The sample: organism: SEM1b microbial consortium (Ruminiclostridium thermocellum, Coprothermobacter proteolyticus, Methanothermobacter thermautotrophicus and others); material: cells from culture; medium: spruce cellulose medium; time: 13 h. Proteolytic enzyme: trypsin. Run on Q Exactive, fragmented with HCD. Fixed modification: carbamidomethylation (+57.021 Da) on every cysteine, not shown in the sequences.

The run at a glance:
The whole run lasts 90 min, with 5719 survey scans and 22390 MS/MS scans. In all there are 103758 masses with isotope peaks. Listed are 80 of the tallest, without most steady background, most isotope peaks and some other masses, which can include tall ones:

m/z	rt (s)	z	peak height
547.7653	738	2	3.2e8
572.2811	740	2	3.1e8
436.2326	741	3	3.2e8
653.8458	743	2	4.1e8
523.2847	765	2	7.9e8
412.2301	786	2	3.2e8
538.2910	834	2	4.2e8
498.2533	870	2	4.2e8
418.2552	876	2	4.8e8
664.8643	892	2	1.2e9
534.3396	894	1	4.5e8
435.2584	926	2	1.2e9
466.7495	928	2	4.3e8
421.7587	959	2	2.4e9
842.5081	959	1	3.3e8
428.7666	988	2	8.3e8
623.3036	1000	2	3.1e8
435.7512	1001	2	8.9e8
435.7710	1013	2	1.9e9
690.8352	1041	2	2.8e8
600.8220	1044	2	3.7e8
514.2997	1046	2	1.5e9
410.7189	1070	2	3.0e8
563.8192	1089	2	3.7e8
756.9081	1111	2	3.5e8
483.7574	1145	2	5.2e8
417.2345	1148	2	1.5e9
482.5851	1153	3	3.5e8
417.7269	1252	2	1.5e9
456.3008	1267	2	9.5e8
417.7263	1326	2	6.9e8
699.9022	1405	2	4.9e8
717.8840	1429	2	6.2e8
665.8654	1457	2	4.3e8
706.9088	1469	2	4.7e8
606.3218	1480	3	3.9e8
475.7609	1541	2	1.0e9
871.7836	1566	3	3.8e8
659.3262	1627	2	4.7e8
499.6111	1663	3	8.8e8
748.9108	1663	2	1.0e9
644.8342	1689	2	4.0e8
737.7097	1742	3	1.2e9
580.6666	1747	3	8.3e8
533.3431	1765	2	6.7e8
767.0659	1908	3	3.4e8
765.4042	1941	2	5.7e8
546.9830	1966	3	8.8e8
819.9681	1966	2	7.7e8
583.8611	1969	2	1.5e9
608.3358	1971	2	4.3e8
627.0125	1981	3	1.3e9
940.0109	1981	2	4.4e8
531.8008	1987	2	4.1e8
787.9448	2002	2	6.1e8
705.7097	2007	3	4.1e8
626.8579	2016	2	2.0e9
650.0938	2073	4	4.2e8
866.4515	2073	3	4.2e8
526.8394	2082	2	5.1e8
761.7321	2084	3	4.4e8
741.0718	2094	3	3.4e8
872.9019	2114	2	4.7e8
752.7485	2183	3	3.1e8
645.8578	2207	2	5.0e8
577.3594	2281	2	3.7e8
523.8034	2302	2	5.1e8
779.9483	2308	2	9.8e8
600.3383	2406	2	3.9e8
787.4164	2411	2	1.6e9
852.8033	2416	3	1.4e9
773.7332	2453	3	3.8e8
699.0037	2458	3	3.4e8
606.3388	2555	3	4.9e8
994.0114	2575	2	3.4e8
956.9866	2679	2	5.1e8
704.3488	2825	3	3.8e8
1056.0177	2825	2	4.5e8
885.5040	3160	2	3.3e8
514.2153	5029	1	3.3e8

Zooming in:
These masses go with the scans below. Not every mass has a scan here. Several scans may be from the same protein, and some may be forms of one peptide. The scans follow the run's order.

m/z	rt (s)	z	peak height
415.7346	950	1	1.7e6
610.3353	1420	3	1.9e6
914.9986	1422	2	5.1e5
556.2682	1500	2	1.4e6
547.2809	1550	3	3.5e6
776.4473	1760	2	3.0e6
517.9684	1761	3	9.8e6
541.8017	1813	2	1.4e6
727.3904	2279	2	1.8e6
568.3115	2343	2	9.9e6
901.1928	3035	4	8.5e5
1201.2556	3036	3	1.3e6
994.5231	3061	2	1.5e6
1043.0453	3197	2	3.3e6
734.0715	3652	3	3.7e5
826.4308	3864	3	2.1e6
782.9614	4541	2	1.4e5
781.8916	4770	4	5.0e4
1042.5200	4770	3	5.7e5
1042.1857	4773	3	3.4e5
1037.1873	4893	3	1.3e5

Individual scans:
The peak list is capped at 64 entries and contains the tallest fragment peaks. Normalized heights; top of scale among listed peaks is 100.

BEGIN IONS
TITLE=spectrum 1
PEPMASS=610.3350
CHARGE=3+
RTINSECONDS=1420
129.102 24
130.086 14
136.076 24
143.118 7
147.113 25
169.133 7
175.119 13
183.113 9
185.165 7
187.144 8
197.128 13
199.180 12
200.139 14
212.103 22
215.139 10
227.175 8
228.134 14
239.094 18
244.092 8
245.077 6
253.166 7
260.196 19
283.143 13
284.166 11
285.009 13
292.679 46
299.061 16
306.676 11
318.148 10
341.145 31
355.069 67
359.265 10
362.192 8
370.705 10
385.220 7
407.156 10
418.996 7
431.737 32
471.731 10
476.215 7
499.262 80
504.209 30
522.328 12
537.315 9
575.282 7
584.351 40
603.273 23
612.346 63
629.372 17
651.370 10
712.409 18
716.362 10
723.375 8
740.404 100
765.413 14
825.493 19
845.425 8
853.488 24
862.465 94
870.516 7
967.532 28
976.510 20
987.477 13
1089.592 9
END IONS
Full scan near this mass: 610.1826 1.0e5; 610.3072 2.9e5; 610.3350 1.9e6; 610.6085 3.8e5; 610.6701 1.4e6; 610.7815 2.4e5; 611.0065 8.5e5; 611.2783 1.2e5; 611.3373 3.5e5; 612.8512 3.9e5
Top candidate: LRDNIQLNPNEYVIK
Conf.: firm
Peak labels: 129.10 (y1-H2O+), 130.09 (y1-NH3+), 136.08 (imm. Y), 147.11 (y1+), 200.14 (NI-CO internal), 212.10 (NP internal), 228.13 (NI internal), 244.09 (NE internal), 253.17 (b2-NH3+), 260.20 (y2+), 306.68 (b5++), 341.15 (PNE internal), 359.27 (y3+), 362.19 (b6-NH3++), 370.71 (b6++), 385.22 (b3+), 407.16 (NEY internal), 431.74 (y7++), 499.26 (b4+), 504.21 (PNEY internal), 522.33 (y4+), 584.35 (a5+), 603.27 (PNEYV internal), 612.35 (b5+), 651.37 (y5+), 712.41 (a6+), 716.36 (PNEYVI internal), 723.38 (b6-NH3+), 740.40 (b6+), 765.41 (y6+), 825.49 (a7+), 853.49 (b7+), 862.47 (y7+), 967.53 (b8+), 976.51 (y8+), 1089.59 (y9+)

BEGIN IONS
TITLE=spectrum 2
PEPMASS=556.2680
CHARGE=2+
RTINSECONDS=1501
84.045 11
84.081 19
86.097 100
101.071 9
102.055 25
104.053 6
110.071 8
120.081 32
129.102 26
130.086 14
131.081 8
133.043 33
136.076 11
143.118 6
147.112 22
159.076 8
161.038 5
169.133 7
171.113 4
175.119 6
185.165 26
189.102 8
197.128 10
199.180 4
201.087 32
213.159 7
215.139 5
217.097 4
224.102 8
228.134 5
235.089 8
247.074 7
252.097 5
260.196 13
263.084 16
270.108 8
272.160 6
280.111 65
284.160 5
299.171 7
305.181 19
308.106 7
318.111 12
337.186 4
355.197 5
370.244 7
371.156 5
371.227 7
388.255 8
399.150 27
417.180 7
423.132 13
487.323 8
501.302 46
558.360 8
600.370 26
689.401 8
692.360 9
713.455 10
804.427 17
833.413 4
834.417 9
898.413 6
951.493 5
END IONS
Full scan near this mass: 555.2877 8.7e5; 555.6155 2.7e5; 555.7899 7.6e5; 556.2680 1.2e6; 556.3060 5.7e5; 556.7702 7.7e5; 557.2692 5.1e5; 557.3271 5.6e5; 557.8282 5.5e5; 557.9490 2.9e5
Top candidate: CFDMAVQLK
Conf.: firm
Peak labels: 84.05 (imm. Q-NH3), 84.08 (imm. K-NH3), 86.10 (imm. L/I), 101.07 (imm. Q), 104.05 (imm. M), 120.08 (imm. F), 129.10 (y1-H2O+), 130.09 (y1-NH3+), 133.04 (a1+), 143.12 (AV-CO internal), 147.11 (y1+), 171.11 (AV internal), 228.13 (VQ internal), 247.07 (DM internal), 260.20 (y2+), 280.11 (a2+), 299.17 (AVQ internal), 308.11 (b2+), 318.11 (DMA internal), 370.24 (y3-H2O+), 371.23 (y3-NH3+), 388.26 (y3+), 417.18 (DMAV internal), 423.13 (b3+), 487.32 (y4+), 558.36 (y5+), 689.40 (y6+), 804.43 (y7+), 951.49 (y8+)

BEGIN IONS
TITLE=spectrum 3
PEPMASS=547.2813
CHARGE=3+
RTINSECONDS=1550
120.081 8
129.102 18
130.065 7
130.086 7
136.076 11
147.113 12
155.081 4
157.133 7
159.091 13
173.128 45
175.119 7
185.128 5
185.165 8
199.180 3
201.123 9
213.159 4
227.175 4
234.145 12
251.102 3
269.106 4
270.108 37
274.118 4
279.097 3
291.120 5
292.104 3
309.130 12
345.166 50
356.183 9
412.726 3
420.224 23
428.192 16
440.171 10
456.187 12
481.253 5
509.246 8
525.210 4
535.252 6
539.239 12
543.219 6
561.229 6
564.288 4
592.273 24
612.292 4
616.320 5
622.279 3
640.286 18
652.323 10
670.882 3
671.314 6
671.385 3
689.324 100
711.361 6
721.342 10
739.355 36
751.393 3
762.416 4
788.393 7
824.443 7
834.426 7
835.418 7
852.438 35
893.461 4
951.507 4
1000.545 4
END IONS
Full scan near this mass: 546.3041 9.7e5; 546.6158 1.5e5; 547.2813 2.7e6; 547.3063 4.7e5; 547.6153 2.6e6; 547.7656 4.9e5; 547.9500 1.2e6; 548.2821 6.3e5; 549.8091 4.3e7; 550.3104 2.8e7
Top candidate: SIGNHMVLVPGDWSK
Conf.: firm
Peak labels: 129.10 (y1-H2O+), 130.09 (y1-NH3+), 147.11 (y1+), 155.08 (PG internal), 159.09 (imm. W), 173.13 (a2+), 185.17 (VL-CO internal), 201.12 (b2+), 213.16 (VL internal), 234.15 (y2+), 269.11 (HM internal), 270.11 (PGD internal), 274.12 (WS internal), 309.13 (GNH internal), 345.17 (y6++), 420.22 (y3+), 440.17 (GNHM internal), 456.19 (PGDW internal), 481.25 (a5+), 509.25 (b5+), 535.25 (y4+), 543.22 (PGDWS internal), 592.27 (y5+), 612.29 (a6+), 622.28 (b6-H2O+), 640.29 (b6+), 671.31 (y6-H2O+), 689.32 (y6+), 711.36 (a7+), 721.34 (b7-H2O+), 739.36 (b7+), 788.39 (y7+), 824.44 (a8+), 834.43 (b8-H2O+), 835.42 (b8-NH3+), 852.44 (b8+), 951.51 (b9+), 1000.55 (y9+)

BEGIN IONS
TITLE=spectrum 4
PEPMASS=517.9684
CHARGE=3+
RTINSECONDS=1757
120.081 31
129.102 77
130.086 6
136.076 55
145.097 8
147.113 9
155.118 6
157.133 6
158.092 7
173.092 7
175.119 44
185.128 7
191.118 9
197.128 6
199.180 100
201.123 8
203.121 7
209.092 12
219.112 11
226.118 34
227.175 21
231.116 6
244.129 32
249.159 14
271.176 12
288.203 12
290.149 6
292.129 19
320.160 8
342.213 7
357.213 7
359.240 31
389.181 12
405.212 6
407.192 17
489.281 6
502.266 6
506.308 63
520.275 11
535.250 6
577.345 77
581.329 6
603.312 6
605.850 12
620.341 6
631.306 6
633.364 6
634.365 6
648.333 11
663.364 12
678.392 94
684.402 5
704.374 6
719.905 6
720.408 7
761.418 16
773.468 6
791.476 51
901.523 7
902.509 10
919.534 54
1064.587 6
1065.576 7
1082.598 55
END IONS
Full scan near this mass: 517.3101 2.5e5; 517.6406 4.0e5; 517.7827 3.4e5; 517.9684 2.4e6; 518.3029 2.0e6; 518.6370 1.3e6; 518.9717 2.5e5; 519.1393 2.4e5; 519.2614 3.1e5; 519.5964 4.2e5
Top candidate: IIDKYQLTAFALR
Conf.: firm
Peak labels: 120.08 (imm. F), 136.08 (imm. Y), 145.10 (TA-CO internal), 157.13 (AL-CO internal), 158.09 (y1-NH3+), 173.09 (TA internal), 175.12 (y1+), 185.13 (AL internal), 191.12 (AF-CO internal), 199.18 (a2+), 219.11 (AF internal), 227.18 (b2+), 244.13 (DK internal), 271.18 (y2-NH3+), 288.20 (y2+), 290.15 (AFA internal), 292.13 (YQ internal), 320.16 (TAF internal), 342.21 (y3-NH3+), 357.21 (IDK internal), 359.24 (y3+), 405.21 (YQL internal), 407.19 (DKY internal), 489.28 (y4-NH3+), 506.31 (y4+), 520.28 (IDKY internal), 535.25 (DKYQ internal), 577.35 (y5+), 605.85 (y10++), 633.36 (b5+), 663.36 (y11++), 678.39 (y6+), 719.91 (y12++), 720.41 (y12++ isotope), 761.42 (b6+), 773.47 (y7-H2O+), 791.48 (y7+), 901.52 (y8-H2O+), 902.51 (y8-NH3+), 919.53 (y8+), 1064.59 (y9-H2O+), 1065.58 (y9-NH3+), 1082.60 (y9+)

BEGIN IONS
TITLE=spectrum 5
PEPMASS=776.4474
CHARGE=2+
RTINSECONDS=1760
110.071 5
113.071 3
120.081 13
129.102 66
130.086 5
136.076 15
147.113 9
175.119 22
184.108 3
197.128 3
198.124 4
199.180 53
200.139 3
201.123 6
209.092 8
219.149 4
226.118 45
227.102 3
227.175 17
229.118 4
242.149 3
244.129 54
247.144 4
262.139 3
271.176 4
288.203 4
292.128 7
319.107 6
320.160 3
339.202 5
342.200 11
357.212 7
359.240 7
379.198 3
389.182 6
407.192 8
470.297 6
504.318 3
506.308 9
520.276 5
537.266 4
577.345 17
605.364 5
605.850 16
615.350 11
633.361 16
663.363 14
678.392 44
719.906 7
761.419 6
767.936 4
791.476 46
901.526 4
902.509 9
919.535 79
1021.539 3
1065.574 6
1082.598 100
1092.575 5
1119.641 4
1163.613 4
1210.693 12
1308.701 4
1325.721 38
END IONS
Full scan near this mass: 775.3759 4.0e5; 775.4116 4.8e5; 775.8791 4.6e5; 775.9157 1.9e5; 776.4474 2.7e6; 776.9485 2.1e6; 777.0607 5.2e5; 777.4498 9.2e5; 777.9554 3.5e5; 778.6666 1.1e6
Same neutral mass as scan 4, at another charge and at about the same time. The peaks in common include scan 4's y5+, y6+, y7+, y8+, y9+, y10++, y11++ and y12++.
Top candidate: IIDKYQLTAFALR
Conf.: firm
Peak labels: 120.08 (imm. F), 136.08 (imm. Y), 175.12 (y1+), 199.18 (a2+), 201.12 (ID-CO internal), 227.18 (b2+), 229.12 (ID internal), 242.15 (QL internal), 244.13 (DK internal), 271.18 (y2-NH3+), 288.20 (y2+), 292.13 (YQ internal), 320.16 (TAF internal), 342.20 (b3+), 357.21 (IDK internal), 359.24 (y3+), 407.19 (DKY internal), 470.30 (b4+), 506.31 (y4+), 520.28 (IDKY internal), 577.35 (y5+), 605.36 (a5+), 605.85 (y10++), 615.35 (b5-H2O+), 633.36 (b5+), 663.36 (y11++), 678.39 (y6+), 719.91 (y12++), 761.42 (b6+), 767.94 (parent-NH3++), 791.48 (y7+), 901.53 (y8-H2O+), 902.51 (y8-NH3+), 919.54 (y8+), 1065.57 (y9-NH3+), 1082.60 (y9+), 1210.69 (y10+), 1308.70 (y11-NH3+), 1325.72 (y11+)

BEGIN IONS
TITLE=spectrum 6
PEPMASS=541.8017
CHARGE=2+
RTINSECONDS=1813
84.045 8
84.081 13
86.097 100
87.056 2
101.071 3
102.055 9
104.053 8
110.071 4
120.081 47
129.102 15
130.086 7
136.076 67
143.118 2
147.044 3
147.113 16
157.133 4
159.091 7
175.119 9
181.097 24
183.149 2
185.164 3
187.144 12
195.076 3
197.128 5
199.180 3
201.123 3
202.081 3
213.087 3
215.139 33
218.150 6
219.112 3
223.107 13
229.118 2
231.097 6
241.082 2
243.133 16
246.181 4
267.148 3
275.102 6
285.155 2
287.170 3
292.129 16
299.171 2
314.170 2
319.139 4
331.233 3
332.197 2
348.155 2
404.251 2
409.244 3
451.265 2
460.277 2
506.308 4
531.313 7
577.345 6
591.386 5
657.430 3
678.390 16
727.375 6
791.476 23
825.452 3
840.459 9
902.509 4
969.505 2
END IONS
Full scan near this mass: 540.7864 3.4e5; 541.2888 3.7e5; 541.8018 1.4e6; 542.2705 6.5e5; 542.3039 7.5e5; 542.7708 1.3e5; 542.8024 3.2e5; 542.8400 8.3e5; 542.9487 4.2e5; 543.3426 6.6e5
Relative to scan 5, this peptide measures about 469.29 Da lighter. The peaks in common include scan 5's y1+, y4+, y5+, y6+ and y7+. Shifted by that mass: that scan's b6+ to 292.13 (b2+ here).
Top candidate: YQLTAFALR
Conf.: good
Peak labels: 84.05 (imm. Q-NH3), 86.10 (imm. L/I), 101.07 (imm. Q), 120.08 (imm. F), 136.08 (imm. Y), 175.12 (y1+), 187.14 (LT-CO internal), 197.13 (LT-H2O internal), 215.14 (LT internal), 219.11 (AF internal), 275.10 (b2-NH3+), 292.13 (b2+), 332.20 (FAL internal), 451.27 (y8-H2O++), 506.31 (y4+), 577.35 (y5+), 678.39 (y6+), 791.48 (y7+), 902.51 (y8-NH3+)

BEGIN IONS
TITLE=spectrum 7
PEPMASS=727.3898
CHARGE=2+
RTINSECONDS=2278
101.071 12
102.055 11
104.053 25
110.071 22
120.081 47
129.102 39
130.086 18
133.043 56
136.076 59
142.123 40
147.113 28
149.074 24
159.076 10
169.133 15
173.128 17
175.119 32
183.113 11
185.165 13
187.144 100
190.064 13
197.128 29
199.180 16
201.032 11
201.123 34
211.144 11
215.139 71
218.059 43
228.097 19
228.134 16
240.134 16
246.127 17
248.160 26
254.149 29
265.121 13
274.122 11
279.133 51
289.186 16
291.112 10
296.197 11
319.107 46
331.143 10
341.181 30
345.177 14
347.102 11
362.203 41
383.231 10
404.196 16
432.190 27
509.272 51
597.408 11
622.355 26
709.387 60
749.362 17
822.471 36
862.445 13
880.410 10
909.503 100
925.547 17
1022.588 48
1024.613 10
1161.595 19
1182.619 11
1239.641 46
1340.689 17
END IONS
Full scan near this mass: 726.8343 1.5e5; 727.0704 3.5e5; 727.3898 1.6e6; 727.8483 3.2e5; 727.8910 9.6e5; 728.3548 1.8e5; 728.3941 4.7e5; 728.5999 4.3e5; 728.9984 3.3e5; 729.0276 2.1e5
Top candidate: ITGCLSLSLFNTK
Conf.: firm
Peak labels: 120.08 (imm. F), 129.10 (y1-H2O+), 130.09 (y1-NH3+), 133.04 (imm. C(cam)), 147.11 (y1+), 159.08 (TG internal), 173.13 (LS-CO internal), 183.11 (LS-H2O internal), 187.14 (a2+), 190.06 (GC-CO internal), 197.13 (b2-H2O+), 201.12 (LS internal), 215.14 (b2+), 218.06 (GC internal), 246.13 (CL-CO internal), 248.16 (y2+), 254.15 (b3-H2O+), 274.12 (CL internal), 319.11 (TGC internal), 331.14 (GCL internal), 345.18 (y3-NH3+), 362.20 (y3+), 404.20 (a4+), 432.19 (b4+), 509.27 (y4+), 622.36 (y5+), 709.39 (y6+), 822.47 (y7+), 909.50 (y8+), 1022.59 (y9+), 1182.62 (y10+), 1239.64 (y11+), 1340.69 (y12+)

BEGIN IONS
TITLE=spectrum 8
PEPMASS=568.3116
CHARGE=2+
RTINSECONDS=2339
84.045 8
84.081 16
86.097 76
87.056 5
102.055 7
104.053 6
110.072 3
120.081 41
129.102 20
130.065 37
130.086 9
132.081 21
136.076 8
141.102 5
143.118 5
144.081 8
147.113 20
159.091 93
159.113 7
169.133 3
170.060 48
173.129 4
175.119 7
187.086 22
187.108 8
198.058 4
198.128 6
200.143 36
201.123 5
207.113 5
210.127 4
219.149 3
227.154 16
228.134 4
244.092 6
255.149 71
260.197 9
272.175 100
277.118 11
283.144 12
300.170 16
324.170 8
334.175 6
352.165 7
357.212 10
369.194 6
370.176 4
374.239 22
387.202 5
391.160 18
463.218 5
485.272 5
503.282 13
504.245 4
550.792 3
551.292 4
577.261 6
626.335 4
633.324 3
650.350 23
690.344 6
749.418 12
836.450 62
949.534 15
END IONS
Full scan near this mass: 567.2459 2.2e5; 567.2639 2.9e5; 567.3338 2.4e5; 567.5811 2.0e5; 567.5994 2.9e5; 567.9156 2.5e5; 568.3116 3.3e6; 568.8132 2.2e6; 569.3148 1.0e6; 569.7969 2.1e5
Top candidate: WLSVFENLK
Conf.: firm
Peak labels: 84.05 (imm. E-H2O), 84.08 (imm. K-NH3), 86.10 (imm. L/I), 87.06 (imm. N), 102.06 (imm. E), 120.08 (imm. F), 129.10 (y1-H2O+), 130.09 (y1-NH3+), 147.11 (y1+), 159.09 (imm. W), 159.11 (SV-CO internal), 173.13 (LS-CO internal), 187.11 (SV internal), 201.12 (LS internal), 228.13 (NL internal), 244.09 (EN internal), 260.20 (y2+), 272.18 (a2+), 277.12 (FE internal), 300.17 (b2+), 334.18 (SVF internal), 357.21 (y3-NH3+), 369.19 (b3-H2O+), 374.24 (y3+), 387.20 (b3+), 391.16 (FEN internal), 463.22 (SVFE internal), 485.27 (y4-H2O+), 503.28 (y4+), 504.25 (FENL internal), 633.32 (y5-NH3+), 650.35 (y5+), 749.42 (y6+), 836.45 (y7+), 949.53 (y8+)

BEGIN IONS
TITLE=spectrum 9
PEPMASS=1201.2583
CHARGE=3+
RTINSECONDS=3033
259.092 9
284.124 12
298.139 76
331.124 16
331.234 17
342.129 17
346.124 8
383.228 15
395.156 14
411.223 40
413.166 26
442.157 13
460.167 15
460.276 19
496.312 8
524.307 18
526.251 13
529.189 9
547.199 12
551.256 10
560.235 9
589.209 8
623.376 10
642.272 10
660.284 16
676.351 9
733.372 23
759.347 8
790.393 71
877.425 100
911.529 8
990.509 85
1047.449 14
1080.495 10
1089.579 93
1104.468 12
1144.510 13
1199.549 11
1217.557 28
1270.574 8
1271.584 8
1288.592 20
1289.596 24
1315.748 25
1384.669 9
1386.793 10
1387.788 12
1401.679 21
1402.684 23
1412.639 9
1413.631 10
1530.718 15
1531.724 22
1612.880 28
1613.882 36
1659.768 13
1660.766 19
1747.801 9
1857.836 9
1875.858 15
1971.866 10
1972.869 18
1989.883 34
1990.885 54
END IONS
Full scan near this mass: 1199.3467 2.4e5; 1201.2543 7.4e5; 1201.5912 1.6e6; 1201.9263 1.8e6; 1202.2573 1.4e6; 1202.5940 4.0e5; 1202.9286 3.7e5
Top candidate: EATEFFNAHGIALEESQDPEALIVLSGGSEEIAK
Conf.: firm
Peak labels: 259.09 (EE internal), 284.12 (b3-H2O+), 298.14 (PEA internal), 331.12 (SQD internal), 331.23 (y3+), 342.13 (DPE internal), 346.12 (EES internal), 411.22 (PEAL internal), 413.17 (b4-H2O+), 460.17 (ESQD internal), 460.28 (y4+), 524.31 (PEALI internal), 560.24 (b5-H2O+), 623.38 (PEALIV internal), 676.35 (y6+), 733.37 (y7+), 790.39 (y8+), 877.43 (y9+), 990.51 (y10+), 1047.45 (b9+), 1089.58 (y11+), 1104.47 (b10+), 1199.55 (b11-H2O+), 1217.56 (b11+), 1270.57 (b12-H2O+), 1271.58 (b12-H2O+ isotope), 1288.59 (b12+), 1289.60 (b12+ isotope), 1315.75 (y13+), 1386.79 (y14+), 1387.79 (y14+ isotope), 1401.68 (b13+), 1402.68 (b13+ isotope), 1530.72 (b14+), 1531.72 (b14+ isotope), 1612.88 (y16+), 1613.88 (y16+ isotope), 1659.77 (b15+), 1660.77 (b15+ isotope), 1857.84 (b17-NH3+), 1971.87 (b18-H2O+), 1972.87 (b18-NH3+), 1989.88 (b18+), 1990.89 (b18+ isotope)

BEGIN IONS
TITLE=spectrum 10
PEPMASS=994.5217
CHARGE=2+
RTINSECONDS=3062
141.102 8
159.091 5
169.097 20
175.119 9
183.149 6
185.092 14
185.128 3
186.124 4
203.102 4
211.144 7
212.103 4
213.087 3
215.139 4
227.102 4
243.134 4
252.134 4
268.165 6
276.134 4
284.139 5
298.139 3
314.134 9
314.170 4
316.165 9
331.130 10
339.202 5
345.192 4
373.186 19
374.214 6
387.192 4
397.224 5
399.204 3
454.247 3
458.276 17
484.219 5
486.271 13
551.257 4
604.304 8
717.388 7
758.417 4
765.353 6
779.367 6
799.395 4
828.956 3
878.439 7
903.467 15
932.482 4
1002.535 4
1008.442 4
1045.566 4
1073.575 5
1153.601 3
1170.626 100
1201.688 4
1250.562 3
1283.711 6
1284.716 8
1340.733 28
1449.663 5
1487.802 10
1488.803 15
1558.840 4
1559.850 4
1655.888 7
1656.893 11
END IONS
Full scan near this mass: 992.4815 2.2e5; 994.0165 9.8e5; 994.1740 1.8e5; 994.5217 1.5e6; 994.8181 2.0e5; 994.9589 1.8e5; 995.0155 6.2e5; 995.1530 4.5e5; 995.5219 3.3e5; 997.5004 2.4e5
Top candidate: TTEPAFGLPAVWITEAQR selected as M+1
Conf.: firm
Peak labels: 141.10 (PA-CO internal), 159.09 (imm. W), 169.10 (PA internal), 175.12 (y1+), 183.15 (LP-CO internal), 185.09 (b2-H2O+), 203.10 (b2+), 211.14 (LP internal), 215.14 (IT internal), 227.10 (EP internal), 268.17 (GLP internal), 276.13 (AFG internal), 298.14 (EPA internal), 314.13 (b3-H2O+), 316.17 (PAF internal), 339.20 (GLPA internal), 373.19 (PAFG internal), 374.21 (y3+), 454.25 (PAVW internal), 486.27 (PAFGL internal), 604.30 (y5+), 717.39 (y6+), 799.40 (b8-H2O+), 903.47 (y7+), 1002.54 (y8+), 1073.58 (y9+), 1153.60 (y10-NH3+), 1170.63 (y10+), 1283.71 (y11+), 1284.72 (y11+ isotope), 1340.73 (y12+), 1487.80 (y13+), 1488.80 (y13+ isotope), 1558.84 (y14+), 1559.85 (y14+ isotope), 1655.89 (y15+), 1656.89 (y15+ isotope)

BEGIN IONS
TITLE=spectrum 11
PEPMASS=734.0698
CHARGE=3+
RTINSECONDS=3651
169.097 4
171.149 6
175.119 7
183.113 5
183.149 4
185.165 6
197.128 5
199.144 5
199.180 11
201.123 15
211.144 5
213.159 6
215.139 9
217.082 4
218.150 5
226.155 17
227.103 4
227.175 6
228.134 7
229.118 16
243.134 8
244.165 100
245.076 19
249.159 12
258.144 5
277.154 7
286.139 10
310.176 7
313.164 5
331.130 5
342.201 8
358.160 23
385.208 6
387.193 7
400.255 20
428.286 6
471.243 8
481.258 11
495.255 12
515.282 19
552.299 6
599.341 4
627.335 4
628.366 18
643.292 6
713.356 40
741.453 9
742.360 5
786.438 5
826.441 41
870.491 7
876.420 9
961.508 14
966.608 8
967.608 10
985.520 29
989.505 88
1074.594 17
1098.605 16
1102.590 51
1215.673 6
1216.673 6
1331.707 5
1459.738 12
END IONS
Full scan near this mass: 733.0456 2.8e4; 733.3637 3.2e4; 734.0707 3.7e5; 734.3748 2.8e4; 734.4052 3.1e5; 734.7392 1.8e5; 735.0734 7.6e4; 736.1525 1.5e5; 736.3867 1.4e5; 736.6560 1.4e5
Top candidate: LNDRVDIYIIDEILDGVPK
Conf.: firm
Peak labels: 197.13 (VP internal), 199.18 (II-CO internal), 201.12 (DI-CO internal), 215.14 (EI-CO internal), 217.08 (DE-CO internal), 226.16 (y2-H2O+), 227.18 (II internal), 228.13 (b2+), 229.12 (DI internal), 243.13 (EI internal), 244.17 (y2+), 245.08 (DE internal), 249.16 (IY-CO internal), 258.14 (y5++), 277.15 (IY internal), 286.14 (LDG internal), 342.20 (IID internal), 358.16 (IDE internal), 385.21 (LDGV internal), 400.26 (y4+), 471.24 (IIDE internal), 495.26 (b8++), 515.28 (y5+), 628.37 (y6+), 713.36 (b6+), 741.45 (y7+), 826.44 (b7+), 870.49 (y8+), 961.51 (a8+), 985.52 (y9+), 989.51 (b8+), 1074.59 (a9+), 1098.61 (y10+), 1102.59 (b9+), 1215.67 (b10+), 1216.67 (b10+ isotope), 1459.74 (b12+)

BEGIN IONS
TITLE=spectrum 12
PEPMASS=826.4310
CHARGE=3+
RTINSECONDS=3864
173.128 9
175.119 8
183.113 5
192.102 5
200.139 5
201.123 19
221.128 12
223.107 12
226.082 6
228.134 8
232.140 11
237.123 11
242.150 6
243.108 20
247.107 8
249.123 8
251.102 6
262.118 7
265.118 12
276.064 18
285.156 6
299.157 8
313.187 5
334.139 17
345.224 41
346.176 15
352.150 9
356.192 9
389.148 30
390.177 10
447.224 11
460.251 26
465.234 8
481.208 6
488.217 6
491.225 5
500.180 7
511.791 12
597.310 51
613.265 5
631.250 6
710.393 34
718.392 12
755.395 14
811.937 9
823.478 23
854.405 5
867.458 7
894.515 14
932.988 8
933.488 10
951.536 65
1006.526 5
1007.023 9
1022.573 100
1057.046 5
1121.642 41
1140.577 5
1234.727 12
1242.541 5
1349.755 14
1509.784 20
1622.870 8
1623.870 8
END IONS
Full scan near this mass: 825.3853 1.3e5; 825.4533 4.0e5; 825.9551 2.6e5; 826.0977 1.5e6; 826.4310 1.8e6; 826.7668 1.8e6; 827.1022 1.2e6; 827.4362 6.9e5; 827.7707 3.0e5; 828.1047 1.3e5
Top candidate: not identified

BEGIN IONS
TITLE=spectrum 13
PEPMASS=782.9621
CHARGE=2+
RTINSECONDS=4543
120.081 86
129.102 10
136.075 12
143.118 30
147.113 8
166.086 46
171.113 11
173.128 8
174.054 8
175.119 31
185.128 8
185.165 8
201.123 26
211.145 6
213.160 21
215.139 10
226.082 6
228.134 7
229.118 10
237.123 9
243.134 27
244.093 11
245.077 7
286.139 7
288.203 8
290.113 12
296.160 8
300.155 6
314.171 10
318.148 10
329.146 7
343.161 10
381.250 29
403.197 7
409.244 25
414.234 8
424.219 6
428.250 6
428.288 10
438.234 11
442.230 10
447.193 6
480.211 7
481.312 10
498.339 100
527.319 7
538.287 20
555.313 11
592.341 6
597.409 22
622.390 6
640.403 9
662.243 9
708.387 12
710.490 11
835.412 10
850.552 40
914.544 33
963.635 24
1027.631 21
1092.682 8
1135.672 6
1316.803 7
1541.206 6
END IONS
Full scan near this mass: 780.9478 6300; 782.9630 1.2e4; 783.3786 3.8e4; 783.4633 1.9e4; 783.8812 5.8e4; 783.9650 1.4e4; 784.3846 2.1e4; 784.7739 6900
Top candidate: [Gln->pyro-Glu]-QLALELGM[Oxidation]IVPIIR
Conf.: firm
Peak labels: 175.12 (y1+), 288.20 (y2+), 296.16 (b3+), 300.16 (ELG internal), 314.17 (ALE internal), 318.15 (LGM[Oxidation] internal), 381.25 (a4+), 409.24 (b4+), 447.19 (ELGM[Oxidation] internal), 481.31 (y4-NH3+), 498.34 (y4+), 538.29 (b5+), 597.41 (y5+), 708.39 (b7+), 710.49 (y6+), 850.55 (y8-CH4SO+), 914.54 (y8+), 963.64 (y9-CH4SO+), 1027.63 (y9+), 1092.68 (y10-CH4SO+)

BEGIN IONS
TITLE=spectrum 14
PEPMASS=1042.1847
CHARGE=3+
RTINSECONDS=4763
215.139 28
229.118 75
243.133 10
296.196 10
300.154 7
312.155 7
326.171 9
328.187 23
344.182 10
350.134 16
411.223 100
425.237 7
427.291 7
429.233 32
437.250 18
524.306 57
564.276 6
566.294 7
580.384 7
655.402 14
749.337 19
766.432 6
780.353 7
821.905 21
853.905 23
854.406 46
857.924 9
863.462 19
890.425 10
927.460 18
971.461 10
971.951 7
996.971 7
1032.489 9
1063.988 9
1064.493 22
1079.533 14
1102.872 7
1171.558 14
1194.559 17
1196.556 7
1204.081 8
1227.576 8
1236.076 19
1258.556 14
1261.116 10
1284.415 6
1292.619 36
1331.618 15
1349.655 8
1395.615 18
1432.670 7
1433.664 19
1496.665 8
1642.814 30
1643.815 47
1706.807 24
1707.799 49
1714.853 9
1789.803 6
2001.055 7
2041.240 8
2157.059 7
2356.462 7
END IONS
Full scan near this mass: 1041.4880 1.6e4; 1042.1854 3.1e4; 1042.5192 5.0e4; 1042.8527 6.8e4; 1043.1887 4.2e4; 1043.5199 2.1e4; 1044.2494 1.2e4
Top candidate: DIVTILETLADYAPITHDTDM[Oxidation]LTEYVR
Conf.: good
Peak labels: 229.12 (b2+), 300.15 (LAD internal), 326.17 (LET-H2O internal), 328.19 (b3+), 344.18 (LET internal), 350.13 (ADY internal), 411.22 (b4-H2O+), 427.29 (IVTI internal), 429.23 (b4+), 437.25 (y3+), 524.31 (b5-H2O+), 564.28 (PITHD internal), 566.29 (y4+), 655.40 (b6+), 766.43 (b7-H2O+), 821.91 (y14-CH4SO++), 853.91 (y14++), 854.41 (y14++ isotope), 863.46 (y7-CH4SO+), 927.46 (y7+), 1063.99 (y18++), 1064.49 (y18++ isotope), 1079.53 (y9-CH4SO+), 1194.56 (y10-CH4SO+), 1258.56 (y10+), 1331.62 (y11-CH4SO+), 1395.62 (y11+), 1432.67 (y12-CH4SO+), 1496.67 (y12+), 1642.81 (y14-CH4SO+), 1643.82 (y14-CH4SO+ isotope), 1706.81 (y14+), 1707.80 (y14+ isotope)

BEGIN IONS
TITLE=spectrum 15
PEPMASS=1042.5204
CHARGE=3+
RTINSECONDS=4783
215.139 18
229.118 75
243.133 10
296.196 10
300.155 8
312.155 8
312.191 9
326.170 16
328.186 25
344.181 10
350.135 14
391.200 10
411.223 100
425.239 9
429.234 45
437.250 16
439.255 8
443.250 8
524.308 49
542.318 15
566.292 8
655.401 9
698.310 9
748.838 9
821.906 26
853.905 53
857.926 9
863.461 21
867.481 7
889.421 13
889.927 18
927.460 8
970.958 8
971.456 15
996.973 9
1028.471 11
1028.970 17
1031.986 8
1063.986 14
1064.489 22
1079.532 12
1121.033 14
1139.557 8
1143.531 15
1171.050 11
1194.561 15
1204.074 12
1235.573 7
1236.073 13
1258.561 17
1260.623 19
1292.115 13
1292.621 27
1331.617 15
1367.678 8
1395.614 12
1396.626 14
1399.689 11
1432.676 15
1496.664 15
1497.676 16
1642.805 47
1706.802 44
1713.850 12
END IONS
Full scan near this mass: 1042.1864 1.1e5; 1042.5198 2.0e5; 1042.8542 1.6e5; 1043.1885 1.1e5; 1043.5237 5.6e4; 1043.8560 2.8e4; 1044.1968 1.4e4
Top candidate: DIVTILETLADYAPITHDTDM[Oxidation]LTEYVR selected as M+1
Conf.: firm
Peak labels: 215.14 (TI internal), 229.12 (b2+), 243.13 (LE internal), 300.16 (LAD internal), 312.19 (PIT internal), 326.17 (LET-H2O internal), 328.19 (b3+), 344.18 (LET internal), 350.14 (ADY internal), 411.22 (b4-H2O+), 429.23 (b4+), 437.25 (y3+), 524.31 (b5-H2O+), 542.32 (b5+), 566.29 (y4+), 655.40 (b6+), 698.31 (y11++), 748.84 (y12++), 821.91 (y14-CH4SO++), 853.91 (y14++), 863.46 (y7-CH4SO+), 867.48 (b8-H2O+), 889.42 (y15++), 889.93 (y15++ isotope), 927.46 (y7+), 970.96 (y16++), 971.46 (y16++ isotope), 1028.47 (y17++), 1028.97 (y17++ isotope), 1031.99 (y18-CH4SO++), 1063.99 (y18++), 1064.49 (y18++ isotope), 1079.53 (y9-CH4SO+), 1143.53 (y9+), 1171.05 (y20++), 1194.56 (y10-CH4SO+), 1235.57 (y21++), 1236.07 (y21++ isotope), 1258.56 (y10+), 1292.12 (y22++), 1292.62 (y22++ isotope), 1331.62 (y11-CH4SO+), 1395.61 (y11+), 1396.63 (y11+ isotope), 1432.68 (y12-CH4SO+), 1496.66 (y12+), 1497.68 (y12+ isotope), 1642.81 (y14-CH4SO+), 1706.80 (y14+), 1713.85 (y15-CH4SO+)

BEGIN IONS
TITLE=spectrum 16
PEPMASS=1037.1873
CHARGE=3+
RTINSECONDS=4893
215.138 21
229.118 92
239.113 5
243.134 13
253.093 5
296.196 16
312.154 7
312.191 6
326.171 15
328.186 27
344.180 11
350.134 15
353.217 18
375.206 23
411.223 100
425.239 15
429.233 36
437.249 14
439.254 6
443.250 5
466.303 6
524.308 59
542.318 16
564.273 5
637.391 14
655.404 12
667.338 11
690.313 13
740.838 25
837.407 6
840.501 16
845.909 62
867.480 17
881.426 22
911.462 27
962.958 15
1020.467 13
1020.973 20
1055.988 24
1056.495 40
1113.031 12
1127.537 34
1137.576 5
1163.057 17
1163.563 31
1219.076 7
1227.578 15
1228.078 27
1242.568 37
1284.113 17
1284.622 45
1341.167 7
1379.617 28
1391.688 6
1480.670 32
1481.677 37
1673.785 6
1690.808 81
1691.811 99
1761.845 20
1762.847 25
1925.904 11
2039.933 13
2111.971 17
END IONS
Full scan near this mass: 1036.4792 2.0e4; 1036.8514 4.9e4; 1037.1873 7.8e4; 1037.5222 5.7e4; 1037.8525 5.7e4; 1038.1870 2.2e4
Top candidate: DIVTILETLADYAPITHDTDMLTEYVR selected as M+1
Conf.: firm
Peak labels: 215.14 (TI internal), 229.12 (b2+), 239.11 (TH internal), 243.13 (LE internal), 253.09 (HD internal), 312.19 (PIT internal), 326.17 (LET-H2O internal), 328.19 (b3+), 344.18 (LET internal), 350.13 (ADY internal), 411.22 (b4-H2O+), 429.23 (b4+), 437.25 (y3+), 524.31 (b5-H2O+), 542.32 (b5+), 564.27 (y9++), 637.39 (b6-H2O+), 655.40 (b6+), 667.34 (y5+), 690.31 (y11++), 740.84 (y12++), 845.91 (y14++), 867.48 (b8-H2O+), 881.43 (y15++), 911.46 (y7+), 962.96 (y16++), 1020.47 (y17++), 1020.97 (y17++ isotope), 1055.99 (y18++), 1056.50 (y18++ isotope), 1127.54 (y9+), 1163.06 (y20++), 1163.56 (y20++ isotope), 1227.58 (y21++), 1228.08 (y21++ isotope), 1242.57 (y10+), 1284.11 (y22++), 1284.62 (y22++ isotope), 1379.62 (y11+), 1480.67 (y12+), 1481.68 (y12+ isotope), 1673.79 (y14-NH3+), 1690.81 (y14+), 1691.81 (y14+ isotope), 1761.85 (y15+), 1762.85 (y15+ isotope), 2039.93 (y17+)

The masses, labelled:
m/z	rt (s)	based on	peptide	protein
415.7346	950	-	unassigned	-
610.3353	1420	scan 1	LRDNIQLNPNEYVIK	flhA
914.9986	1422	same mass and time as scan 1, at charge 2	LRDNIQLNPNEYVIK	flhA
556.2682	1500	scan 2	CFDMAVQLK	L-fucose isomerase (B5Y7A3)
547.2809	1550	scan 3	SIGNHMVLVPGDWSK	L-fucose isomerase (B5Y7A3)
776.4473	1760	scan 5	IIDKYQLTAFALR	L-fucose isomerase (B5Y7A3)
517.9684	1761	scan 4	IIDKYQLTAFALR	L-fucose isomerase (B5Y7A3)
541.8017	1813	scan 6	YQLTAFALR	L-fucose isomerase (B5Y7A3)
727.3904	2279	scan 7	ITGCLSLSLFNTK	L-fucose isomerase (B5Y7A3)
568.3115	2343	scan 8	WLSVFENLK	L-fucose isomerase (B5Y7A3)
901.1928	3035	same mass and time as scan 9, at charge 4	EATEFFNAHGIALEESQDPEALIVLSGGSEEIAK	L-fucose isomerase (B5Y7A3)
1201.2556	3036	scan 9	EATEFFNAHGIALEESQDPEALIVLSGGSEEIAK	L-fucose isomerase (B5Y7A3)
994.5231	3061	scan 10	TTEPAFGLPAVWITEAQR selected as M+1	flhA
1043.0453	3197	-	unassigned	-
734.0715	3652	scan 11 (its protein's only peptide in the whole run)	LNDRVDIYIIDEILDGVPK	RNA pseudouridylate synthase (A3DGV1) (rests on one peptide)
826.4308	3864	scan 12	unassigned	-
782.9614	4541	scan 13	[Gln->pyro-Glu]-QLALELGM[Oxidation]IVPIIR	flhA
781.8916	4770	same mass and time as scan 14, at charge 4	DIVTILETLADYAPITHDTDM[Oxidation]LTEYVR	flhA
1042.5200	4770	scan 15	DIVTILETLADYAPITHDTDM[Oxidation]LTEYVR selected as M+1	flhA
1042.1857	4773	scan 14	DIVTILETLADYAPITHDTDM[Oxidation]LTEYVR	flhA
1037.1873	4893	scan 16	DIVTILETLADYAPITHDTDMLTEYVR selected as M+1	flhA

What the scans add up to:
- Scans 1, 10, 13, 14, 15 and 16: 4 peptides of Flagellar biosynthesis protein FlhA (flhA, A3DCP4, Acetivibrio thermocellus). These scans cover residues 374-402, 435-452 and 534-560 of its 676 residues.
- Scans 2, 3, 4, 5, 6, 7, 8 and 9: 7 peptides of L-fucose isomerase (COPRO5265_0283, B5Y7A3, Coprothermobacter proteolyticus). These scans cover residues 10-43, 91-99, 178-212 and 334-348 of its 361 residues.